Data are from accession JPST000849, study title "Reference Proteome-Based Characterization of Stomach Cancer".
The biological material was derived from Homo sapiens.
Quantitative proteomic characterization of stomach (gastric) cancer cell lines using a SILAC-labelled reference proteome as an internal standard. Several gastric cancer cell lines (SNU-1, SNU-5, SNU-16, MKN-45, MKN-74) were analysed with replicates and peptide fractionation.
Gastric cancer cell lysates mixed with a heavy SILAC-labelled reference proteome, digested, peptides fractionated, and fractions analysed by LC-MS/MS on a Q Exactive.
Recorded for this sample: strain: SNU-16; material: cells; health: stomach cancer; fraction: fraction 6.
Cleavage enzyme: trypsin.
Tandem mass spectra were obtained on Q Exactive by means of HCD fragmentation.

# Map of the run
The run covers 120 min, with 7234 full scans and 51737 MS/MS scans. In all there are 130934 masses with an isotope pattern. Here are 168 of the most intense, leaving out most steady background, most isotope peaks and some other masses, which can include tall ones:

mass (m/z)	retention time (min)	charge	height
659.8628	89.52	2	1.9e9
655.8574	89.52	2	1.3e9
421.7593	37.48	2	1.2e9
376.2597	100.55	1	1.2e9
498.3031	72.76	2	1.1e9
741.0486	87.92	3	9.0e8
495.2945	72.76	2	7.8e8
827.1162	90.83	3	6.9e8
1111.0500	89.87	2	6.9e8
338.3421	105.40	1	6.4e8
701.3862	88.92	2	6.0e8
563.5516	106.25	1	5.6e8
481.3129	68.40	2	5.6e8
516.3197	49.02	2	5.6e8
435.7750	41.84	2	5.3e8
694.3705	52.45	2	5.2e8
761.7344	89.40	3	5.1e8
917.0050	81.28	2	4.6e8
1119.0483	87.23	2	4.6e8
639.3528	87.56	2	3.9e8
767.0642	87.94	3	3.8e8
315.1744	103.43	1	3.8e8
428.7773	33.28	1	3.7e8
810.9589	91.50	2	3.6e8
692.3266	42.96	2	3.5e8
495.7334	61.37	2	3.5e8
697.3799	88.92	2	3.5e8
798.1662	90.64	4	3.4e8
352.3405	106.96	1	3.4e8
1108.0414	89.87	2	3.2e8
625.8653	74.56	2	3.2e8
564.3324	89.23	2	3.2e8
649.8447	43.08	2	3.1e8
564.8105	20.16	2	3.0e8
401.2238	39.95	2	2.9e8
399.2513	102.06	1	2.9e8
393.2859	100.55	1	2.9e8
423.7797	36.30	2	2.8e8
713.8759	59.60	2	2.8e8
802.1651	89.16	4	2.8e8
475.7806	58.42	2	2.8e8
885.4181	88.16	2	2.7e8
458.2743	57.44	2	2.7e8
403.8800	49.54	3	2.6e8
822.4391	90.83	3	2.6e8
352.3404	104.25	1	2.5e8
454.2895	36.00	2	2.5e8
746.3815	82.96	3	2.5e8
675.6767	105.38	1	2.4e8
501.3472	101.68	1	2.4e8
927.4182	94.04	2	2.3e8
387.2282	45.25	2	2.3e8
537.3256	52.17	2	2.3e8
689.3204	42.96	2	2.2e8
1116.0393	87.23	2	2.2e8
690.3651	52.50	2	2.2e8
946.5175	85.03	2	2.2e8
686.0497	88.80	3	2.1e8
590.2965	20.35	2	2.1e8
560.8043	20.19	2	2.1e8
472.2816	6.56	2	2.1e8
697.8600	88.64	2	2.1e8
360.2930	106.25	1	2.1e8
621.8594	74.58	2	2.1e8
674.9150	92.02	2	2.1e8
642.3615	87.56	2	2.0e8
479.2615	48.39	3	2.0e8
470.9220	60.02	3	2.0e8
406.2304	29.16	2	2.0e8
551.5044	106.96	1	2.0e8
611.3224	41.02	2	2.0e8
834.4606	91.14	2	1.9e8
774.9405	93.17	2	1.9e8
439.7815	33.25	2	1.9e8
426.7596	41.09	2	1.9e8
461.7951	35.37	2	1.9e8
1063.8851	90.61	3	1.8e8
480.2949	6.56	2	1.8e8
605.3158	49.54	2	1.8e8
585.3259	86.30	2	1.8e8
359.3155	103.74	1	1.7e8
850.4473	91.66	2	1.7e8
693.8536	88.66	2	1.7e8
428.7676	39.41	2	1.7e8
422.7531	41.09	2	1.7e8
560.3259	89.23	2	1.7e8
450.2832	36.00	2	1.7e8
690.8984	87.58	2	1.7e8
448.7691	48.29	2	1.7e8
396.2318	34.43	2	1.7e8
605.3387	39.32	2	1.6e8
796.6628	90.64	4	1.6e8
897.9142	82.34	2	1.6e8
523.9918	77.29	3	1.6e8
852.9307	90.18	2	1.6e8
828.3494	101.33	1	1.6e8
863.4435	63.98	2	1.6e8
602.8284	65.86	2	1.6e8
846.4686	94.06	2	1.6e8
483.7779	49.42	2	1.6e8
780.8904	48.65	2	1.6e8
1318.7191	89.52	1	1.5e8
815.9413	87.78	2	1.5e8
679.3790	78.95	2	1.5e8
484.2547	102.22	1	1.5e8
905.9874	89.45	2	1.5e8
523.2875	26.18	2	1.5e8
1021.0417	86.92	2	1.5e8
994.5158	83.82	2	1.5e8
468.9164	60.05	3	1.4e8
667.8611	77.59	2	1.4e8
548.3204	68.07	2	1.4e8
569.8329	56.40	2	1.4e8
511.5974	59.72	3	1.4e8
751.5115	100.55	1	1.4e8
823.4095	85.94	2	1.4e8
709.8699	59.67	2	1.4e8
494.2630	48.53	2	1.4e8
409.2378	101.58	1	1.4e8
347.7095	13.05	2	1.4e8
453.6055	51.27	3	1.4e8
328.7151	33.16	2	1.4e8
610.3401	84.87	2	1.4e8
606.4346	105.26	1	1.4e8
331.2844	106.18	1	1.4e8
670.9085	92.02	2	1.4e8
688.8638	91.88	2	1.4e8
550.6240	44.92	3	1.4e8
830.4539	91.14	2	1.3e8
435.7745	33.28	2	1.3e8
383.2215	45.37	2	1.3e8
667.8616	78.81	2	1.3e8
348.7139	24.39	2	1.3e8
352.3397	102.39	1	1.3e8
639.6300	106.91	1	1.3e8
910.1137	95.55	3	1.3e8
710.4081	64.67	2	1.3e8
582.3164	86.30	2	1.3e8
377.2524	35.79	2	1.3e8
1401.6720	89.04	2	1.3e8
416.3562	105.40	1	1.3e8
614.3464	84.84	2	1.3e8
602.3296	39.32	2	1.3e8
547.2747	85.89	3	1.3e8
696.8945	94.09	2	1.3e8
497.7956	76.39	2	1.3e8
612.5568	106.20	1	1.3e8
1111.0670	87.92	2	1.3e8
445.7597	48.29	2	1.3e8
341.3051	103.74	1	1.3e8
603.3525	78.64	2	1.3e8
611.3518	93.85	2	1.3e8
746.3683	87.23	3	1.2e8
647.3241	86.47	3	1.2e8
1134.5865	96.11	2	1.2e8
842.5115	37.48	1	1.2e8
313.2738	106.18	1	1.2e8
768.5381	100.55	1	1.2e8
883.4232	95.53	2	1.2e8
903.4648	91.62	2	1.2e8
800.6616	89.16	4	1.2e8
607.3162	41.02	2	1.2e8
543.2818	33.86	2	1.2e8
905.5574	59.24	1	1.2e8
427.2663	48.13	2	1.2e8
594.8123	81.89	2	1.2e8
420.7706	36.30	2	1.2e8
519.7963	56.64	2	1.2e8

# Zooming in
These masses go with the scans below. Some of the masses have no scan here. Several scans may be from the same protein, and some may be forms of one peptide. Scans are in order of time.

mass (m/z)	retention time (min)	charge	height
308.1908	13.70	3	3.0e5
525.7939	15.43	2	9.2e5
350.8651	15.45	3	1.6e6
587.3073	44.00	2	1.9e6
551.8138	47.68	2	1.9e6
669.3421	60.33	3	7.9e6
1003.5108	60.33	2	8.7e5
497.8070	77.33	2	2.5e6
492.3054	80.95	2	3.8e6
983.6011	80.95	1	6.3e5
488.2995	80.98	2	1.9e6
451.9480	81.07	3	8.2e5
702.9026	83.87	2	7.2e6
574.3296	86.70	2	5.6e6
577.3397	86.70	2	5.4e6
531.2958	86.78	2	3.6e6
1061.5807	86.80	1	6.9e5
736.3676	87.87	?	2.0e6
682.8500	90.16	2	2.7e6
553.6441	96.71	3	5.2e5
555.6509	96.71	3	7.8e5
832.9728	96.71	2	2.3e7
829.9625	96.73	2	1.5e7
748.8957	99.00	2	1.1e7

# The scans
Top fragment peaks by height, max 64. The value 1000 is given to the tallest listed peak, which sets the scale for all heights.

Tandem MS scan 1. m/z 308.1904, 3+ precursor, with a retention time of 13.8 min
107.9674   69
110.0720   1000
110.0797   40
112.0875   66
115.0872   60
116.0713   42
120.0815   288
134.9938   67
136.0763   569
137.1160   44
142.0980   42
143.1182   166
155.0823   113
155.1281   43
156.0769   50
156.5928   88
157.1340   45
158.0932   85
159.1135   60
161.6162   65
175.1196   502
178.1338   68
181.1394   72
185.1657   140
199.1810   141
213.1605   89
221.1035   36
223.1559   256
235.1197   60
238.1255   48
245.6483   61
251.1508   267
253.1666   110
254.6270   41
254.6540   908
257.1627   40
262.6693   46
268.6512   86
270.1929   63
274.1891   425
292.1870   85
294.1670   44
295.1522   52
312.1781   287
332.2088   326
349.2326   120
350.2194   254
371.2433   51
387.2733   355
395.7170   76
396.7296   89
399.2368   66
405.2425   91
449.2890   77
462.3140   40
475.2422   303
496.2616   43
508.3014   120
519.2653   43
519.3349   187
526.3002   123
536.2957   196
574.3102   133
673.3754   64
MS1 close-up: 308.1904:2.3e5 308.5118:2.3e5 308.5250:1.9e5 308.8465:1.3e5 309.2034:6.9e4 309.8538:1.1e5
Match: LREHLVR, almost certain, 99%
Protein: SAFB-like transcription modulator (SLTM, Q9NWH9)
Fragment assignments: 175.1196 y1; 274.1891 y2; 387.2733 y3; 262.6693 y4++; 405.2425 y6++; 270.1929 b2; 399.2368 b3; 536.2957 b4; 268.6512 b4++; 158.0932 y1-NH3; 257.1627 y2-NH3; 396.7296 y6-NH3++; 253.1666 b2-NH3; 519.2653 b4-NH3; 371.2433 a3; 508.3014 a4; 110.0720 imm H; 112.0875 imm R-NH3
Looks chimeric with: HIVVYHR/3 at m/z 308.51, with 251.1508 b2; 312.1781 y2; 350.2194 b3; 449.2890 b4; 475.2422 y3; 574.3102 y4

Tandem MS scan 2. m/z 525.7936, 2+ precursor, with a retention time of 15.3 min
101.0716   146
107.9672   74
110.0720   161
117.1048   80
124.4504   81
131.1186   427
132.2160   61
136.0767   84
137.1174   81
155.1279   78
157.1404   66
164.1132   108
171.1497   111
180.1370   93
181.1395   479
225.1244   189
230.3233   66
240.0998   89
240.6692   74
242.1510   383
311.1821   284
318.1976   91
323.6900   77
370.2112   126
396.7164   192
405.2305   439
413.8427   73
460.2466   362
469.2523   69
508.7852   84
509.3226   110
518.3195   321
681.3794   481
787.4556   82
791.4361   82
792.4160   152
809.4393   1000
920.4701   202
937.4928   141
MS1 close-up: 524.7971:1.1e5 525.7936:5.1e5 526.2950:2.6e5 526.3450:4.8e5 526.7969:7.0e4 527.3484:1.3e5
Match: IQQYISHR[Label:13C(6)], almost certain, 99%
Protein: Endoribonuclease LACTB2 (LACTB2, Q53H82)
Fragment assignments: 181.1395 y1; 318.1976 y2; 405.2305 y3; 518.3195 y4; 681.3794 y5; 809.4393 y6; 937.4928 y7; 469.2523 y7++; 242.1510 b2; 370.2112 b3; 164.1132 y1-NH3; 791.4361 y6-H2O; 792.4160 y6-NH3; 920.4701 y7-NH3; 460.2466 y7-H2O++; 225.1244 b2-NH3; 101.0716 imm Q; 110.0720 imm H; 136.0767 imm Y

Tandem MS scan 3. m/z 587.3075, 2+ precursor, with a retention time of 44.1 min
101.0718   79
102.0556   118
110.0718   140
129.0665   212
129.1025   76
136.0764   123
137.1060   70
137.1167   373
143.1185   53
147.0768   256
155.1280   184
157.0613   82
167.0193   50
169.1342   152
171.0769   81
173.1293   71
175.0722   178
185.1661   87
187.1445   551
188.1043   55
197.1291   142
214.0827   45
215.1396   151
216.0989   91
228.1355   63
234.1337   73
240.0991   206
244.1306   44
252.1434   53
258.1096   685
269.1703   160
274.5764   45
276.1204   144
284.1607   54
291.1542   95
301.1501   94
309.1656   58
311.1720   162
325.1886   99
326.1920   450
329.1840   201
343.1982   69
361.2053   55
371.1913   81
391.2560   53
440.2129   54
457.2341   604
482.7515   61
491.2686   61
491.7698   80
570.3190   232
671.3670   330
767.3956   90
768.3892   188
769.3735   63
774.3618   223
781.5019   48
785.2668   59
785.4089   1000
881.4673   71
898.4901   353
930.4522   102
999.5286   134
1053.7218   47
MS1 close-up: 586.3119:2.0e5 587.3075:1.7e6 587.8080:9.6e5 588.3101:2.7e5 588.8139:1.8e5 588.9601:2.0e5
Match: SSTINTIMGNK[Label:13C(6)15N(2)], almost certain, 99%
Protein: Large subunit GTPase 1 homolog (LSG1, Q9H089)
Fragment assignments: 155.1280 y1; 269.1703 y2; 326.1920 y3; 457.2341 y4; 570.3190 y5; 671.3670 y6; 785.4089 y7; 898.4901 y8; 175.0722 b2; 276.1204 b3; 137.1167 y1-H2O; 252.1434 y2-NH3; 309.1656 y3-NH3; 767.3956 y7-H2O; 768.3892 y7-NH3; 881.4673 y8-NH3; 491.2686 y9-H2O++; 157.0613 b2-H2O; 258.1096 b3-H2O; 371.1913 b4-H2O; 147.0768 a2; 187.1445 internal-TI-CO; 188.1043 internal-NT-CO; 197.1291 internal-TI-H2O; 215.1396 internal-TI; 216.0989 internal-NT; 228.1355 internal-IN; 311.1720 internal-TIN-H2O; 329.1840 internal-TIN

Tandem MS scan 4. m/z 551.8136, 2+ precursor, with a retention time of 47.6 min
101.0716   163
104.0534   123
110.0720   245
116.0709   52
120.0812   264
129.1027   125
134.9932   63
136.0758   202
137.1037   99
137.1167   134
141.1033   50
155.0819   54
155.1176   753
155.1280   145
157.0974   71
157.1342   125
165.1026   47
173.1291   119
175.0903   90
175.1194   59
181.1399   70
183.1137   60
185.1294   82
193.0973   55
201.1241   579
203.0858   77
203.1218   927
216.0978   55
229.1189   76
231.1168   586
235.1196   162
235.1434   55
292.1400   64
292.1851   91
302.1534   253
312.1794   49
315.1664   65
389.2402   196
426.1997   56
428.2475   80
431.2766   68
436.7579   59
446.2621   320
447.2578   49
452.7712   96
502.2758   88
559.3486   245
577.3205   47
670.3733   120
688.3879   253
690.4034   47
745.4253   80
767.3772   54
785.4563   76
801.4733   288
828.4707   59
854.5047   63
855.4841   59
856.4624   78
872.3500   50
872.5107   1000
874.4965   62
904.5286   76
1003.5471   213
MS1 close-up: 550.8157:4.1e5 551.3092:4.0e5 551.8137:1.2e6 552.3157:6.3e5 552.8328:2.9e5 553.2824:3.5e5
Match: VMALELGPHK[Label:13C(6)15N(2)], almost certain, 99%
Protein: L-xylulose reductase (DCXR, Q7Z4W1)
Fragment assignments: 155.1280 y1; 292.1851 y2; 389.2402 y3; 446.2621 y4; 559.3486 y5; 688.3879 y6; 801.4733 y7; 872.5107 y8; 436.7579 y8++; 1003.5471 y9; 502.2758 y9++; 231.1168 b2; 302.1534 b3; 137.1167 y1-H2O; 670.3733 y6-H2O; 854.5047 y8-H2O; 855.4841 y8-NH3; 428.2475 y8-NH3++; 203.1218 a2; 155.0819 internal-GP; 157.1342 internal-AL-CO; 175.0903 internal-MA-CO; 185.1294 internal-AL; 203.0858 internal-MA; 235.1196 internal-PH; 292.1400 internal-GPH; 104.0534 imm M; 110.0720 imm H

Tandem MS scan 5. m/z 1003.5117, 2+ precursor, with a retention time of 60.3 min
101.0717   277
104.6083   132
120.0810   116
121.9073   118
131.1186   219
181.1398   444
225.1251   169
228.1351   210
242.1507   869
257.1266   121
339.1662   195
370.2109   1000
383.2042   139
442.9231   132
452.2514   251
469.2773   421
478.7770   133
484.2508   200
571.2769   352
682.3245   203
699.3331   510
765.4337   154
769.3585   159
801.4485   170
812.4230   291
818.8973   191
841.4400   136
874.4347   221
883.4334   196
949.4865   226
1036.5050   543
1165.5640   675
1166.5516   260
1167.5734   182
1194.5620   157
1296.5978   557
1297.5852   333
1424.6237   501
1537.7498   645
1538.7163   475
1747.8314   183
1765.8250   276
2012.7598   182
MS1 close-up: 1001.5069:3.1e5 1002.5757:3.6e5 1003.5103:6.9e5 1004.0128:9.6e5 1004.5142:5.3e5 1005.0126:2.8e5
Match: LQQVLQMESHIQSTSDR[Label:13C(6)], almost certain, 99%
Protein: Importin subunit beta-1 (KPNB1, Q14974)
Fragment assignments: 181.1398 y1; 383.2042 y3; 484.2508 y4; 571.2769 y5; 699.3331 y6; 812.4230 y7; 949.4865 y8; 1036.5050 y9; 1165.5640 y10; 1296.5978 y11; 1537.7498 y13; 769.3585 y13++; 818.8973 y14++; 242.1507 b2; 370.2109 b3; 469.2773 b4; 1747.8314 y15-NH3; 874.4347 y15-NH3++; 225.1251 b2-NH3; 452.2514 b4-NH3; 228.1351 internal-QV; 257.1266 internal-QQ; 101.0717 imm Q

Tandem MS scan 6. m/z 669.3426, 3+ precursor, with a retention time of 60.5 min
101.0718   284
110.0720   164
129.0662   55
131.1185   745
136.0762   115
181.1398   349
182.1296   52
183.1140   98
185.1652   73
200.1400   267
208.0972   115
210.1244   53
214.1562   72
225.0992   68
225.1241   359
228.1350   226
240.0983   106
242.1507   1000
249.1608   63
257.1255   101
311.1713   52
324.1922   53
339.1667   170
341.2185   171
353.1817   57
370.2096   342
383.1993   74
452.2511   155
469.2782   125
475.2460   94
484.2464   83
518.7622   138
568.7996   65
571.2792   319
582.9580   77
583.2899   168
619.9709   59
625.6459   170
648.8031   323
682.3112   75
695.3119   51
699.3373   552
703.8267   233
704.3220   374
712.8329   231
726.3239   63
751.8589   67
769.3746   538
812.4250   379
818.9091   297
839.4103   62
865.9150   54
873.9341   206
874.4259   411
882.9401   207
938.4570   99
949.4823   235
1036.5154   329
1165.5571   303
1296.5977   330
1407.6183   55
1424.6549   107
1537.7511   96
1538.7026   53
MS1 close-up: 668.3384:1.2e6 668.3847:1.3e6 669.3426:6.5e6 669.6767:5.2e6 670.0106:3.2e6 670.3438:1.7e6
The same neutral mass as scan 5, at another charge and at about the same time. The peaks in common include scan 5's y7, y8, y9, y10, y11, y13, y13++ and y14++.
Match: LQQVLQMESHIQSTSDR[Label:13C(6)], almost certain, 99%
Protein: Importin subunit beta-1 (KPNB1, Q14974)
Fragment assignments: 181.1398 y1; 383.1993 y3; 484.2464 y4; 571.2792 y5; 699.3373 y6; 812.4250 y7; 949.4823 y8; 475.2460 y8++; 1036.5154 y9; 518.7622 y9++; 1165.5571 y10; 1296.5977 y11; 648.8031 y11++; 1424.6549 y12; 712.8329 y12++; 1537.7511 y13; 769.3746 y13++; 818.9091 y14++; 882.9401 y15++; 242.1507 b2; 370.2096 b3; 469.2782 b4; 682.3112 y6-NH3; 703.8267 y12-H2O++; 704.3220 y12-NH3++; 873.9341 y15-H2O++; 874.4259 y15-NH3++; 938.4570 y16-NH3++; 225.1241 b2-NH3; 353.1817 b3-NH3; 452.2511 b4-NH3; 214.1562 a2; 200.1400 internal-QV-CO; 225.0992 internal-SH; 228.1350 internal-QV; 257.1255 internal-QQ; 341.2185 internal-QVL; 101.0718 imm Q; 110.0720 imm H

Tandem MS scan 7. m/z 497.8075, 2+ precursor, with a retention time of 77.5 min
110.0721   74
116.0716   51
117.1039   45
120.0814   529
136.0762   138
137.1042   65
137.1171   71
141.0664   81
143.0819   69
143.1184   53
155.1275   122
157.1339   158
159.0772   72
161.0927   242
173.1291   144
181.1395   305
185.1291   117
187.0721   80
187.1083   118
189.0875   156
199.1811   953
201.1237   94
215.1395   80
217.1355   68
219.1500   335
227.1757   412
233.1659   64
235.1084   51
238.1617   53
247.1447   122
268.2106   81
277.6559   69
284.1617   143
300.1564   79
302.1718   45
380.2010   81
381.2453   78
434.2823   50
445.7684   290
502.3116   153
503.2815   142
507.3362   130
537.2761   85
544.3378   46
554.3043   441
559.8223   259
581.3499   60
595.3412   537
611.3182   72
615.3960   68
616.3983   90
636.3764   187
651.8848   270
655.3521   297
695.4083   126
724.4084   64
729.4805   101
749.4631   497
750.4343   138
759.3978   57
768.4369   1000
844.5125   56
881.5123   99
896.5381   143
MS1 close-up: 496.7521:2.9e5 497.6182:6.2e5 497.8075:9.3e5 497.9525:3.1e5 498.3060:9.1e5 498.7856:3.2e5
Match: LILTPFER[Label:13C(6)], almost certain, 99%
Protein: Large subunit GTPase 1 homolog (LSG1, Q9H089)
Fragment assignments: 181.1395 y1; 554.3043 y4; 277.6559 y4++; 655.3521 y5; 768.4369 y6; 227.1757 b2; 537.2761 y4-NH3; 199.1811 a2; 120.0814 imm F

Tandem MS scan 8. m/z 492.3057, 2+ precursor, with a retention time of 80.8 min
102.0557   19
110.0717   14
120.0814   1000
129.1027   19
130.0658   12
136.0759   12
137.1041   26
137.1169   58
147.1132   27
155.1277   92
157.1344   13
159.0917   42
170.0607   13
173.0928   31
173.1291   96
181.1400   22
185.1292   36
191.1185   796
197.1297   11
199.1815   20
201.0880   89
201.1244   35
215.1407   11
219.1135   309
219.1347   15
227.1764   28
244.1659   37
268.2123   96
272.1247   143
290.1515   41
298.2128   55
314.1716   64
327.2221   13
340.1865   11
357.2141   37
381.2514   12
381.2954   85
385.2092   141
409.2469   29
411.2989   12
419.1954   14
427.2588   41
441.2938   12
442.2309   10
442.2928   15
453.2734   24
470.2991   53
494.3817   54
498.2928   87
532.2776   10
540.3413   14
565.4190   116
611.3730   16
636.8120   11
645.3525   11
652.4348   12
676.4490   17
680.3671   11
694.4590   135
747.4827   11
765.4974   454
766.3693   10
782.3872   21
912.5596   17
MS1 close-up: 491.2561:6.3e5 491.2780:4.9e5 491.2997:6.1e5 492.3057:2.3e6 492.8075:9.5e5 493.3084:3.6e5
Match: AFAEALLLK[Label:13C(6)15N(2)], almost certain, 99%
Protein: 15-hydroxyprostaglandin dehydrogenase [NAD(+)] (HPGD, P15428)
Fragment assignments: 155.1277 y1; 268.2123 y2; 381.2954 y3; 494.3817 y4; 565.4190 y5; 694.4590 y6; 765.4974 y7; 912.5596 y8; 219.1135 b2; 290.1515 b3; 419.1954 b4; 137.1169 y1-H2O; 676.4490 y6-H2O; 747.4827 y7-H2O; 191.1185 a2; 157.1344 internal-AL-CO; 173.0928 internal-AE-CO; 185.1292 internal-AL; 199.1815 internal-LL-CO; 201.0880 internal-AE; 227.1764 internal-LL; 272.1247 internal-AEA; 298.2128 internal-ALL; 314.1716 internal-EAL; 385.2092 internal-AEAL; 411.2989 internal-ALLL; 427.2588 internal-EALL; 102.0557 imm E; 120.0814 imm F

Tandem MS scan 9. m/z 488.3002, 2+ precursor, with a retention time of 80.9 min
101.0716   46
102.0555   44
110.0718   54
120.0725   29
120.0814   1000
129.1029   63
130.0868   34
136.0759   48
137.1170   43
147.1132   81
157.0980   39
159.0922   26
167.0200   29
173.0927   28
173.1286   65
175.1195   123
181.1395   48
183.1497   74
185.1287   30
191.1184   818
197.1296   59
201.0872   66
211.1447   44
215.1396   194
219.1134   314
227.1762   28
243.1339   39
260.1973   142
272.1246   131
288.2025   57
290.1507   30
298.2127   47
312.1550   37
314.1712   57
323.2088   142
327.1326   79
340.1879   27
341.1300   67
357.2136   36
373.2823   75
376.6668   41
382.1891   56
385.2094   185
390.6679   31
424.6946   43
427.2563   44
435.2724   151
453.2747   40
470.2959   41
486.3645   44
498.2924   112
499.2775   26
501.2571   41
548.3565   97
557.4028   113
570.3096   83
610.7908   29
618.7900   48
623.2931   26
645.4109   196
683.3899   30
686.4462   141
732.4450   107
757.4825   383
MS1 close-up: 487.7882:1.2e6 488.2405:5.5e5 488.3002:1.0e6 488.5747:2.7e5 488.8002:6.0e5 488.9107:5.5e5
Compared with scan 8, the neutral mass is about 8.01 Da lighter. Recurring here: that scan's b2 and b3. Shifted by that mass: that scan's y1 to 147.1132, y2 to 260.1973, y3 to 373.2823, y4 to 486.3645, y5 to 557.4028.
Match: AFAEALLLK, almost certain, 99%
Protein: 15-hydroxyprostaglandin dehydrogenase [NAD(+)] (HPGD, P15428)
Fragment assignments: 147.1132 y1; 260.1973 y2; 373.2823 y3; 486.3645 y4; 557.4028 y5; 686.4462 y6; 757.4825 y7; 219.1134 b2; 290.1507 b3; 129.1029 y1-H2O; 130.0868 y1-NH3; 191.1184 a2; 173.0927 internal-AE-CO; 185.1287 internal-AL; 201.0872 internal-AE; 227.1762 internal-LL; 272.1246 internal-AEA; 298.2127 internal-ALL; 314.1712 internal-EAL; 385.2094 internal-AEAL; 427.2563 internal-EALL; 102.0555 imm E; 120.0814 imm F

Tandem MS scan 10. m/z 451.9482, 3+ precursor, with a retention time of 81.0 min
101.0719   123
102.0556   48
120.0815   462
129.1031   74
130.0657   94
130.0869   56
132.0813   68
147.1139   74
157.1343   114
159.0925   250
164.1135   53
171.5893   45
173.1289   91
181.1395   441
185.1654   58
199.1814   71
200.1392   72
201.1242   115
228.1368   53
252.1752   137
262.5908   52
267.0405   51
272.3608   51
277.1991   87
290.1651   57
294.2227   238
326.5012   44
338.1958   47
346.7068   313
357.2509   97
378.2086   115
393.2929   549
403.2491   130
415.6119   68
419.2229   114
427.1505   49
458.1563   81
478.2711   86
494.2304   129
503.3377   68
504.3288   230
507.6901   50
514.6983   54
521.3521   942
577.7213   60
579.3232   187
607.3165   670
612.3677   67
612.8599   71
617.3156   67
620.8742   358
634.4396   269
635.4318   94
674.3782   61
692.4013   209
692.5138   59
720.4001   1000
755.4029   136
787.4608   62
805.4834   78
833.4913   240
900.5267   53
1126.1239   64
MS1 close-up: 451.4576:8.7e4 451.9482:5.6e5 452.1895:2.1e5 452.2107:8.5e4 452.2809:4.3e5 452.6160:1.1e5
Match: ISR[Label:13C(6)]DELLQVLR[Label:13C(6)], almost certain, 99%
Protein: Calcineurin B homologous protein 1 (CHP1, Q99653)
Fragment assignments: 181.1395 y1; 294.2227 y2; 393.2929 y3; 521.3521 y4; 634.4396 y5; 620.8742 y10++; 201.1242 b2; 478.2711 b4; 607.3165 b5; 720.4001 b6; 833.4913 b7; 164.1135 y1-NH3; 277.1991 y2-NH3; 503.3377 y4-H2O; 504.3288 y4-NH3; 612.3677 y10-NH3++; 173.1289 a2; 579.3232 a5; 692.4013 a6; 200.1392 internal-QV-CO; 228.1368 internal-QV; 494.2304 internal-SR[Label:13C(6)]DE; 101.0719 imm Q; 102.0556 imm E

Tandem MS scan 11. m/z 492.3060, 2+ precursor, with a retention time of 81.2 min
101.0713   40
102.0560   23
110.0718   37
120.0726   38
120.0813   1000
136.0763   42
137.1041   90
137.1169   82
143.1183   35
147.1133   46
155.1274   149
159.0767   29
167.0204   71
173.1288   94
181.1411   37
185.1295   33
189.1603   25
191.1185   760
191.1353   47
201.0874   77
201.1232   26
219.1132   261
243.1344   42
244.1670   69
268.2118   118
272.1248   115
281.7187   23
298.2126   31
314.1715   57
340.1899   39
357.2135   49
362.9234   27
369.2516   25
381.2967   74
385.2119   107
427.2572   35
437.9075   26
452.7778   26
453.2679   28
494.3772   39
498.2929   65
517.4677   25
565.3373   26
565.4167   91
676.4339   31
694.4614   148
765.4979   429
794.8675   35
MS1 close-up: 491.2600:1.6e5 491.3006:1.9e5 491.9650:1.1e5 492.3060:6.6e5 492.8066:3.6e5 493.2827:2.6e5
The same precursor as scan 8 and at about the same time. Recurring here: scan 8's b2, y1, y2, y3, y4, y5, y6 and y7.
Match: AFAEALLLK[Label:13C(6)15N(2)], almost certain, 99%
Protein: 15-hydroxyprostaglandin dehydrogenase [NAD(+)] (HPGD, P15428)
Fragment assignments: 155.1274 y1; 268.2118 y2; 381.2967 y3; 494.3772 y4; 565.4167 y5; 694.4614 y6; 765.4979 y7; 219.1132 b2; 137.1169 y1-H2O; 191.1185 a2; 185.1295 internal-AL; 201.0874 internal-AE; 272.1248 internal-AEA; 298.2126 internal-ALL; 314.1715 internal-EAL; 385.2119 internal-AEAL; 427.2572 internal-EALL; 102.0560 imm E; 120.0813 imm F

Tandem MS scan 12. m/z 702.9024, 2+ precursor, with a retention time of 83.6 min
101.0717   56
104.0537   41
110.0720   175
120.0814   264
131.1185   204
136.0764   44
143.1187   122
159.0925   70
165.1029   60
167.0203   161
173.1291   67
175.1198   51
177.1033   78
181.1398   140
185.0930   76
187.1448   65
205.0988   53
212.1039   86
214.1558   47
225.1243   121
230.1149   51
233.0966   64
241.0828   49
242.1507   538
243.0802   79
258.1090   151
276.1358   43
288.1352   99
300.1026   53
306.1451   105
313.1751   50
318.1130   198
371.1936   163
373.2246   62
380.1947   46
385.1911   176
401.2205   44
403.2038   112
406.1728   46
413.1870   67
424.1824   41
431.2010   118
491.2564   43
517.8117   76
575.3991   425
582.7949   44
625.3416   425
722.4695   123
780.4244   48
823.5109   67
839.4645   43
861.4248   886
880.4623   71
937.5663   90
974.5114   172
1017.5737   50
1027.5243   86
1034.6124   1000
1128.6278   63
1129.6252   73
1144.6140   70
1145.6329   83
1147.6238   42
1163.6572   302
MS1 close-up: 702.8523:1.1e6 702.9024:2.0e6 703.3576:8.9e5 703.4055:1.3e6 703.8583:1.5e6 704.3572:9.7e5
Match: IQEPNTFPAILR[Label:13C(6)], almost certain, 99%
Protein: N-acetylglucosamine-6-sulfatase (GNS, P15586)
Fragment assignments: 181.1398 y1; 575.3991 y5; 722.4695 y6; 823.5109 y7; 937.5663 y8; 1034.6124 y9; 517.8117 y9++; 1163.6572 y10; 242.1507 b2; 371.1936 b3; 225.1243 b2-NH3; 214.1558 a2; 212.1039 internal-PN; 230.1149 internal-QE-CO; 258.1090 internal-QE; 101.0717 imm Q; 120.0814 imm F

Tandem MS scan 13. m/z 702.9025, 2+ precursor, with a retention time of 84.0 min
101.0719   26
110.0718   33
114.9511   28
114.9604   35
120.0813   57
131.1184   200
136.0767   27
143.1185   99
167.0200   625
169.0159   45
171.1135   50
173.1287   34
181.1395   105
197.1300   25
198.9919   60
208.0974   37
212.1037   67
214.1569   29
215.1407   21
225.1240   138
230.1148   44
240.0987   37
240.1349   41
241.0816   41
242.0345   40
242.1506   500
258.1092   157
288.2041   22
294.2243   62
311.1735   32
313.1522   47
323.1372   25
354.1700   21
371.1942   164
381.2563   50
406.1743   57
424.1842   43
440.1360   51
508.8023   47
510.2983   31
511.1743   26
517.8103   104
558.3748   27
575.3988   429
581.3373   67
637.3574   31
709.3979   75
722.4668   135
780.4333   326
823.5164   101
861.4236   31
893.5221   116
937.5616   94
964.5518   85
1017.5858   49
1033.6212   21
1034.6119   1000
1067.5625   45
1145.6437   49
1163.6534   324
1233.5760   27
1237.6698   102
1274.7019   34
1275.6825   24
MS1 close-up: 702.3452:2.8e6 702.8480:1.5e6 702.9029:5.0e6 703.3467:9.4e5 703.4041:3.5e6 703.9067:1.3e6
Same precursor as scan 12 and at about the same time. The peaks in common include scan 12's y1, y5, y6, y7, y8, y9, y9++ and y10.
Match: IQEPNTFPAILR[Label:13C(6)], almost certain, 99%
Protein: N-acetylglucosamine-6-sulfatase (GNS, P15586)
Fragment assignments: 181.1395 y1; 294.2243 y2; 575.3988 y5; 722.4668 y6; 823.5164 y7; 937.5616 y8; 1034.6119 y9; 517.8103 y9++; 1163.6534 y10; 242.1506 b2; 371.1942 b3; 558.3748 y5-NH3; 1017.5858 y9-NH3; 508.8023 y9-H2O++; 1145.6437 y10-H2O; 637.3574 y11-H2O++; 225.1240 b2-NH3; 354.1700 b3-NH3; 214.1569 a2; 212.1037 internal-PN; 230.1148 internal-QE-CO; 240.0987 internal-QE-H2O; 258.1092 internal-QE; 313.1522 internal-PNT; 101.0719 imm Q; 120.0813 imm F

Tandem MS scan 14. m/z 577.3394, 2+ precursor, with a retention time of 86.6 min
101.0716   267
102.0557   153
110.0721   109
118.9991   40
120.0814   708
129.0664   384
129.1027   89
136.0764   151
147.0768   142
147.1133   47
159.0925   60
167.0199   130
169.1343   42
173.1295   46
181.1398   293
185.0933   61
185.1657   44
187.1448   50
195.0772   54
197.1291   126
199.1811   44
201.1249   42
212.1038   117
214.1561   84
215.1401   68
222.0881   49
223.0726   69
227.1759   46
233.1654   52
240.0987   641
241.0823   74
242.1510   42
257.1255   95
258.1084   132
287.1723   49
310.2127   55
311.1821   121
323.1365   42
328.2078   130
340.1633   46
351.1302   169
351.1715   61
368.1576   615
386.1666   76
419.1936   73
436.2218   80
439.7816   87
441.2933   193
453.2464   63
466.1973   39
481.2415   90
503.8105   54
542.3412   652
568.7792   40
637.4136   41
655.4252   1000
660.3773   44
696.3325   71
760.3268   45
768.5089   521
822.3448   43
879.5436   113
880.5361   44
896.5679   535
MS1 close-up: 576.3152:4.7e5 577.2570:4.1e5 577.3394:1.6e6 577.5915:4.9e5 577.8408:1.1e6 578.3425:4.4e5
Match: EQQILTLFR[Label:13C(6)], almost certain, 99%
Protein: Endoribonuclease LACTB2 (LACTB2, Q53H82)
Fragment assignments: 181.1398 y1; 328.2078 y2; 441.2933 y3; 542.3412 y4; 655.4252 y5; 768.5089 y6; 896.5679 y7; 258.1084 b2; 386.1666 b3; 311.1821 y2-NH3; 637.4136 y5-H2O; 879.5436 y7-NH3; 439.7816 y7-H2O++; 503.8105 y8-H2O++; 240.0987 b2-H2O; 241.0823 b2-NH3; 368.1576 b3-H2O; 481.2415 b4-H2O; 102.0557 a1; 187.1448 internal-LT-CO; 197.1291 internal-LT-H2O; 199.1811 internal-IL-CO; 214.1561 internal-QI-CO; 215.1401 internal-LT; 227.1759 internal-IL; 242.1510 internal-QI; 257.1255 internal-QQ; 101.0716 imm Q; 120.0814 imm F

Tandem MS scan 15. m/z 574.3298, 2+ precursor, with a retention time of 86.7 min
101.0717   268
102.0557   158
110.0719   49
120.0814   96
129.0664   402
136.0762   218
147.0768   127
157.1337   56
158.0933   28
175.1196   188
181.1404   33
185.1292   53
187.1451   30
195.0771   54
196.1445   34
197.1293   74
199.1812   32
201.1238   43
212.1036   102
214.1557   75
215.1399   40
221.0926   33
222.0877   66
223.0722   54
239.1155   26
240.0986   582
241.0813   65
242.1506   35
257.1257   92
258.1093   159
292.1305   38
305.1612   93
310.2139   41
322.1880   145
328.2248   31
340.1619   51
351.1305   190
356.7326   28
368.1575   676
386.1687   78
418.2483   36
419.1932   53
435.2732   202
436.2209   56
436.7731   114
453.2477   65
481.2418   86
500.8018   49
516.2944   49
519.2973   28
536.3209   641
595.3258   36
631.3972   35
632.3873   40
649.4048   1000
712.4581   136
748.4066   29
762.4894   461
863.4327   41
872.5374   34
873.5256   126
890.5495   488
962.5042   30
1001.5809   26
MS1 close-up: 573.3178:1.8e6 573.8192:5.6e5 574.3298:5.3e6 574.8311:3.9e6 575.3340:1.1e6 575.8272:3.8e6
Against scan 14, this peptide measures about 6.02 Da lighter. Shared peaks include that scan's b2 and b3. Moved by the same mass: scan 14's y1 to 175.1196, y2 to 322.1880, y3 to 435.2732, y4 to 536.3209, y5 to 649.4048.
Match: EQQILTLFR, almost certain, 99%
Protein: Endoribonuclease LACTB2 (LACTB2, Q53H82)
Fragment assignments: 175.1196 y1; 322.1880 y2; 435.2732 y3; 536.3209 y4; 649.4048 y5; 762.4894 y6; 890.5495 y7; 258.1093 b2; 386.1687 b3; 158.0933 y1-NH3; 305.1612 y2-NH3; 418.2483 y3-NH3; 519.2973 y4-NH3; 631.3972 y5-H2O; 872.5374 y7-H2O; 873.5256 y7-NH3; 436.7731 y7-H2O++; 1001.5809 y8-NH3; 500.8018 y8-H2O++; 240.0986 b2-H2O; 241.0813 b2-NH3; 368.1575 b3-H2O; 481.2418 b4-H2O; 102.0557 a1; 187.1451 internal-LT-CO; 197.1293 internal-LT-H2O; 214.1557 internal-QI-CO; 215.1399 internal-LT; 242.1506 internal-QI; 257.1257 internal-QQ; 310.2139 internal-ILT-H2O; 328.2248 internal-ILT; 101.0717 imm Q; 120.0814 imm F

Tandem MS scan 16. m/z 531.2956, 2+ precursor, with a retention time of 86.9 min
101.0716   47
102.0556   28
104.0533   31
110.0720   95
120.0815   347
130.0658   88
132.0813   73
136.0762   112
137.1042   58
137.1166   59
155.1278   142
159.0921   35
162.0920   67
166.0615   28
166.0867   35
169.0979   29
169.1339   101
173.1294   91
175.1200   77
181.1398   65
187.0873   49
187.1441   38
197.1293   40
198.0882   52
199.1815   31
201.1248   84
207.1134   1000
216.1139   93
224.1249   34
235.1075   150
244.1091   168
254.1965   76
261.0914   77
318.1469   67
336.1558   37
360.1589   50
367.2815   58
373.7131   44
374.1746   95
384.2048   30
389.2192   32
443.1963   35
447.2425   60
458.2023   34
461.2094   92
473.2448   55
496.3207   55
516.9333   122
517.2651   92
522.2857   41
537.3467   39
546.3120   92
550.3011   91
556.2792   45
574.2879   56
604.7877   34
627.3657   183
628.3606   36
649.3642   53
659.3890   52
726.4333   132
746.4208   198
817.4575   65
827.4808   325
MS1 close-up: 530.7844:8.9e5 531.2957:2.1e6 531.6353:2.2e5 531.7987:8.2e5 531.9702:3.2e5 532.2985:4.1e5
Match: SFTVMELVK[Label:13C(6)15N(2)], almost certain, 99%
Protein: Endoribonuclease LACTB2 (LACTB2, Q53H82)
Fragment assignments: 155.1278 y1; 254.1965 y2; 367.2815 y3; 496.3207 y4; 627.3657 y5; 726.4333 y6; 827.4808 y7; 235.1075 b2; 336.1558 b3; 137.1166 y1-H2O; 318.1469 b3-H2O; 207.1134 a2; 522.2857 p-H2O++; 173.1294 internal-TV-CO; 201.1248 internal-TV; 261.0914 internal-ME; 360.1589 internal-VME; 374.1746 internal-MEL; 461.2094 internal-TVME; 473.2448 internal-VMEL; 102.0556 imm E; 104.0533 imm M; 120.0815 imm F

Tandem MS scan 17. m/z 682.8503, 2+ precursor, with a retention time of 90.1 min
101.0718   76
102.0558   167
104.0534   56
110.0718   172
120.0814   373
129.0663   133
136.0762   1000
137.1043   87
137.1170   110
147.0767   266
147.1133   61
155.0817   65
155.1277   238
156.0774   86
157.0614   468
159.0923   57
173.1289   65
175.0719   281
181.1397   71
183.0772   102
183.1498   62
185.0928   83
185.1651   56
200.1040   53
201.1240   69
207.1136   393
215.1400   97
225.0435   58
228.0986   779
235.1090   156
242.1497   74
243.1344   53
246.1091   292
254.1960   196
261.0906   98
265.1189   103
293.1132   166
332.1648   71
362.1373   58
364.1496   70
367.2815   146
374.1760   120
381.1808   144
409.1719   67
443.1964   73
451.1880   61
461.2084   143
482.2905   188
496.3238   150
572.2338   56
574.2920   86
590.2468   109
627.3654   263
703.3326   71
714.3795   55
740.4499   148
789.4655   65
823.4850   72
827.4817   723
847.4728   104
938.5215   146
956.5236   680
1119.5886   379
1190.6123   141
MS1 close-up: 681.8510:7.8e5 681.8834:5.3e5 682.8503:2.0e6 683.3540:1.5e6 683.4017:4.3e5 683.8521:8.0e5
Match: SSAYESLMEIVK[Label:13C(6)15N(2)], almost certain, 99%
Protein: Importin subunit beta-1 (KPNB1, Q14974)
Fragment assignments: 155.1277 y1; 254.1960 y2; 367.2815 y3; 496.3238 y4; 627.3654 y5; 740.4499 y6; 827.4817 y7; 956.5236 y8; 1119.5886 y9; 175.0719 b2; 246.1091 b3; 409.1719 b4; 137.1170 y1-H2O; 938.5215 y8-H2O; 157.0614 b2-H2O; 228.0986 b3-H2O; 147.0767 a2; 381.1808 a4; 173.1289 internal-SL-CO; 201.1240 internal-SL; 207.1136 internal-AY-CO; 215.1400 internal-EI-CO; 235.1090 internal-AY; 243.1344 internal-EI; 261.0906 internal-ME; 265.1189 internal-YE-CO; 293.1132 internal-YE; 332.1648 internal-SLM; 364.1496 internal-AYE; 374.1760 internal-LME; 461.2084 internal-ESLM; 102.0558 imm E; 104.0534 imm M; 136.0762 imm Y

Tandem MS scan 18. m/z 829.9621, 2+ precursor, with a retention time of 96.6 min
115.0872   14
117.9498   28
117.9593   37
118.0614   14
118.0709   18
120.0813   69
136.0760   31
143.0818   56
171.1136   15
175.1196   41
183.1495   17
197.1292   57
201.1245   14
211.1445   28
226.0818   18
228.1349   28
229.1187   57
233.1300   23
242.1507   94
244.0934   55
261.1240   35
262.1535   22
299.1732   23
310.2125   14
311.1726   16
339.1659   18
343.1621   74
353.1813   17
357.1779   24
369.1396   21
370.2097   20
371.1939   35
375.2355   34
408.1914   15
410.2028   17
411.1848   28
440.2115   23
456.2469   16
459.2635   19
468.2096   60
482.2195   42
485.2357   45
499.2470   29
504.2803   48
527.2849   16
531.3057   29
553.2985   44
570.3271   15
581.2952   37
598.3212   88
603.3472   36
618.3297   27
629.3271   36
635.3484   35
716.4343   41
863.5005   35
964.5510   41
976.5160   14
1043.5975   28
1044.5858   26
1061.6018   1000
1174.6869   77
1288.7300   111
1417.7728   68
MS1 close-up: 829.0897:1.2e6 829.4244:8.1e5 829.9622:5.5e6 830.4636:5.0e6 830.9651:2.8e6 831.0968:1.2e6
Match: AAVENLPTFLVELSR, almost certain, 99%
Protein: Importin subunit beta-1 (KPNB1, Q14974)
Fragment assignments: 175.1196 y1; 262.1535 y2; 375.2355 y3; 504.2803 y4; 603.3472 y5; 716.4343 y6; 863.5005 y7; 964.5510 y8; 1061.6018 y9; 531.3057 y9++; 1174.6869 y10; 1288.7300 y11; 1417.7728 y12; 143.0818 b2; 242.1507 b3; 371.1939 b4; 485.2357 b5; 598.3212 b6; 1043.5975 y9-H2O; 353.1813 b4-H2O; 468.2096 b5-NH3; 581.2952 b6-NH3; 115.0872 a2; 570.3271 a6; 171.1136 internal-AV; 183.1495 internal-LP-CO; 201.1245 internal-LS; 211.1445 internal-LP; 226.0818 internal-EN-H2O; 228.1349 internal-NL; 229.1187 internal-VE; 244.0934 internal-EN; 339.1659 internal-ENL-H2O; 343.1621 internal-VEN; 357.1779 internal-ENL; 456.2469 internal-VENL; 459.2635 internal-LPTF; 120.0813 imm F

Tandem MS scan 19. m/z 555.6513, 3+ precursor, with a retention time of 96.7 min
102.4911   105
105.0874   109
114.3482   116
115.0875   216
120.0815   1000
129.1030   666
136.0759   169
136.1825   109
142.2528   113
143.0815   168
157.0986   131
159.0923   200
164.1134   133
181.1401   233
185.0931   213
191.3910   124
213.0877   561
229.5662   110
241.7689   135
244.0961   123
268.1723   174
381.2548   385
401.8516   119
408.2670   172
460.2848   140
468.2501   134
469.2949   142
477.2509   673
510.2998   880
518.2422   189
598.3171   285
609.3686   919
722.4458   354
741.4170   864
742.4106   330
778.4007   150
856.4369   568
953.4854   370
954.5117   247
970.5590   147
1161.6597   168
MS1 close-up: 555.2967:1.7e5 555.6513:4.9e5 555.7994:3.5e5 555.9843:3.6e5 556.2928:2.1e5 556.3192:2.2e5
Against scan 18, this peptide measures about 6.02 Da heavier. The peaks in common include scan 18's b2 and b6. Moved by the same mass: that scan's y1 to 181.1401, y2 to 268.1723, y3 to 381.2548, y4 to 510.2998, y5 to 609.3686.
Match: AAVENLPTFLVELSR[Label:13C(6)], almost certain, 99%
Protein: Importin subunit beta-1 (KPNB1, Q14974)
Fragment assignments: 181.1401 y1; 268.1723 y2; 381.2548 y3; 510.2998 y4; 609.3686 y5; 722.4458 y6; 970.5590 y8; 143.0815 b2; 598.3171 b6; 164.1134 y1-NH3; 778.4007 b8-H2O; 115.0875 a2; 120.0815 imm F

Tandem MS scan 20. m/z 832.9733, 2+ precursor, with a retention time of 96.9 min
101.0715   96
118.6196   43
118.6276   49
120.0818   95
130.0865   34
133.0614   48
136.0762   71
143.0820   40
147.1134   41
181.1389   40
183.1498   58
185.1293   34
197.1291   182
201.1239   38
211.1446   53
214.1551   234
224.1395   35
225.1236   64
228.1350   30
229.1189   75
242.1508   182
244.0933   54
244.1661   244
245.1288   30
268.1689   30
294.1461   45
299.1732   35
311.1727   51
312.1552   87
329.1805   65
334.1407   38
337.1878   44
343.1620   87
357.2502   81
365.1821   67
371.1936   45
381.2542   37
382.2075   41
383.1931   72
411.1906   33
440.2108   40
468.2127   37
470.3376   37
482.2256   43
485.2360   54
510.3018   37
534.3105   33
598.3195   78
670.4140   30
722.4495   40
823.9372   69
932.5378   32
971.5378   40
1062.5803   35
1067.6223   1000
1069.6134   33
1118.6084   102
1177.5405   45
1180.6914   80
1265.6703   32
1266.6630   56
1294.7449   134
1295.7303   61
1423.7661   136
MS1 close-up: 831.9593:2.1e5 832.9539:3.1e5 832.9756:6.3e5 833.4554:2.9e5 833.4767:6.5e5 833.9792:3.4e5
The same neutral mass as scan 19, in a different charge state and at about the same time. The peaks in common include that scan's b2, b6, y1, y2, y3, y4 and y6.
Match: AAVENLPTFLVELSR[Label:13C(6)], almost certain, 99%
Protein: Importin subunit beta-1 (KPNB1, Q14974)
Fragment assignments: 181.1389 y1; 268.1689 y2; 381.2542 y3; 510.3018 y4; 722.4495 y6; 1067.6223 y9; 534.3105 y9++; 1180.6914 y10; 1294.7449 y11; 1423.7661 y12; 143.0820 b2; 242.1508 b3; 371.1936 b4; 485.2360 b5; 598.3195 b6; 224.1395 b3-H2O; 468.2127 b5-NH3; 1266.6630 b12-H2O; 214.1551 a3; 183.1498 internal-LP-CO; 201.1239 internal-LS; 211.1446 internal-LP; 228.1350 internal-NL; 229.1189 internal-VE; 244.0933 internal-EN; 343.1620 internal-VEN; 120.0818 imm F

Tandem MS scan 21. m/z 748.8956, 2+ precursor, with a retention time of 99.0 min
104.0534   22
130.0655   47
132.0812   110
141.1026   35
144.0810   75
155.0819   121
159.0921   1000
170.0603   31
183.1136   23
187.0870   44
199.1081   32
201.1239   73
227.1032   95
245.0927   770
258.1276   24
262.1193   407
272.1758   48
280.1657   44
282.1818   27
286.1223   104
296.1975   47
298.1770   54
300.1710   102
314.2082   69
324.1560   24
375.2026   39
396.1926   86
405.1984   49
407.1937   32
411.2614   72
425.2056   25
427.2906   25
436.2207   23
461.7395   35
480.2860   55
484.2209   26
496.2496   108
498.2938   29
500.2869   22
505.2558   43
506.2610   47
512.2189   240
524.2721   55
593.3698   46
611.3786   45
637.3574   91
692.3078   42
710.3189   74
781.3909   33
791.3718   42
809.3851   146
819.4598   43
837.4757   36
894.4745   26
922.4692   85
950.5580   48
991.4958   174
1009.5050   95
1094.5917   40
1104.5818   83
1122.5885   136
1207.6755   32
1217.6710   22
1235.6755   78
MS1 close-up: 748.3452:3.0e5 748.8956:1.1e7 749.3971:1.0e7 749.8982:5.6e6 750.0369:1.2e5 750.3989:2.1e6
Match: PGMPEPTVLSLLWG, almost certain, 99%
Protein: Mitochondrial import receptor subunit TOM7 homolog (TOMM7, Q9P0U1)
Fragment assignments: 262.1193 y2; 375.2026 y3; 155.0819 b2; 286.1223 b3; 512.2189 b5; 710.3189 b7; 809.3851 b8; 922.4692 b9; 1009.5050 b10; 1122.5885 b11; 1235.6755 b12; 692.3078 b7-H2O; 791.3718 b8-H2O; 991.4958 b10-H2O; 1104.5818 b11-H2O; 1217.6710 b12-H2O; 258.1276 a3; 484.2209 a5; 781.3909 a8; 894.4745 a9; 1094.5917 a11; 1207.6755 a12; 183.1136 internal-TV-H2O; 199.1081 internal-PT; 201.1239 internal-TV; 227.1032 internal-PE; 272.1758 internal-LW-CO; 280.1657 internal-PTV-H2O; 296.1975 internal-TVL-H2O; 298.1770 internal-PTV; 300.1710 internal-LW; 314.2082 internal-TVL; 324.1560 internal-PEP; 411.2614 internal-PTVL; 425.2056 internal-PEPT; 427.2906 internal-LSLL; 498.2938 internal-PTVLS; 500.2869 internal-SLLW; 524.2721 internal-PEPTV; 611.3786 internal-PTVLSL; 637.3574 internal-PEPTVL; 104.0534 imm M; 159.0921 imm W

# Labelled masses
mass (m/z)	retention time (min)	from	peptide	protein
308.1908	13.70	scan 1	LREHLVR	SLTM
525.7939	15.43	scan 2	IQQYISHR[Label:13C(6)]	LACTB2
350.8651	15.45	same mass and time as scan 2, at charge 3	IQQYISHR[Label:13C(6)]	LACTB2
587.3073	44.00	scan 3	SSTINTIMGNK[Label:13C(6)15N(2)]	LSG1
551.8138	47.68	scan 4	VMALELGPHK[Label:13C(6)15N(2)]	DCXR
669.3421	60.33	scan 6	LQQVLQMESHIQSTSDR[Label:13C(6)]	KPNB1
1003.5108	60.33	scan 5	LQQVLQMESHIQSTSDR[Label:13C(6)]	KPNB1
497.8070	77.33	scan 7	LILTPFER[Label:13C(6)]	LSG1
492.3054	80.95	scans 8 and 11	AFAEALLLK[Label:13C(6)15N(2)]	HPGD
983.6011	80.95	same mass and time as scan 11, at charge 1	AFAEALLLK[Label:13C(6)15N(2)]	HPGD
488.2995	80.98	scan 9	AFAEALLLK	HPGD
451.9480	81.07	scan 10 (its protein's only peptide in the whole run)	ISR[Label:13C(6)]DELLQVLR[Label:13C(6)]	CHP1 (rests on one peptide)
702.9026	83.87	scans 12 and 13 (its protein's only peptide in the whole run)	IQEPNTFPAILR[Label:13C(6)]	GNS (rests on one peptide)
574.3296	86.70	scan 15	EQQILTLFR	LACTB2
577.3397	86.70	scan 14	EQQILTLFR[Label:13C(6)]	LACTB2
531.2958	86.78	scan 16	SFTVMELVK[Label:13C(6)15N(2)]	LACTB2
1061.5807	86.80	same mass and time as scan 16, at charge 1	SFTVMELVK[Label:13C(6)15N(2)]	LACTB2
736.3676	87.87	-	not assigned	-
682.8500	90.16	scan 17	SSAYESLMEIVK[Label:13C(6)15N(2)]	KPNB1
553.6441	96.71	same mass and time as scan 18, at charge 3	AAVENLPTFLVELSR	KPNB1
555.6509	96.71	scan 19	AAVENLPTFLVELSR[Label:13C(6)]	KPNB1
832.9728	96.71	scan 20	AAVENLPTFLVELSR[Label:13C(6)]	KPNB1
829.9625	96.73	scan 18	AAVENLPTFLVELSR	KPNB1
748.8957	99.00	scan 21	PGMPEPTVLSLLWG	TOMM7

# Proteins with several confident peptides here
- Scans 2, 14, 15 and 16: 3 peptides of Endoribonuclease LACTB2 (LACTB2, Q53H82). These scans cover residues 210-217, 221-229 and 235-243 of its 288 residues.
- Scans 3 and 7: 2 peptides of Large subunit GTPase 1 homolog (LSG1, Q9H089). These scans cover residues 152-159 and 400-410 of its 658 residues.
- Scans 5, 6, 17, 18, 19 and 20: 3 peptides of Importin subunit beta-1 (KPNB1, Q14974). These scans cover residues 28-42, 526-537 and 558-574 of its 876 residues.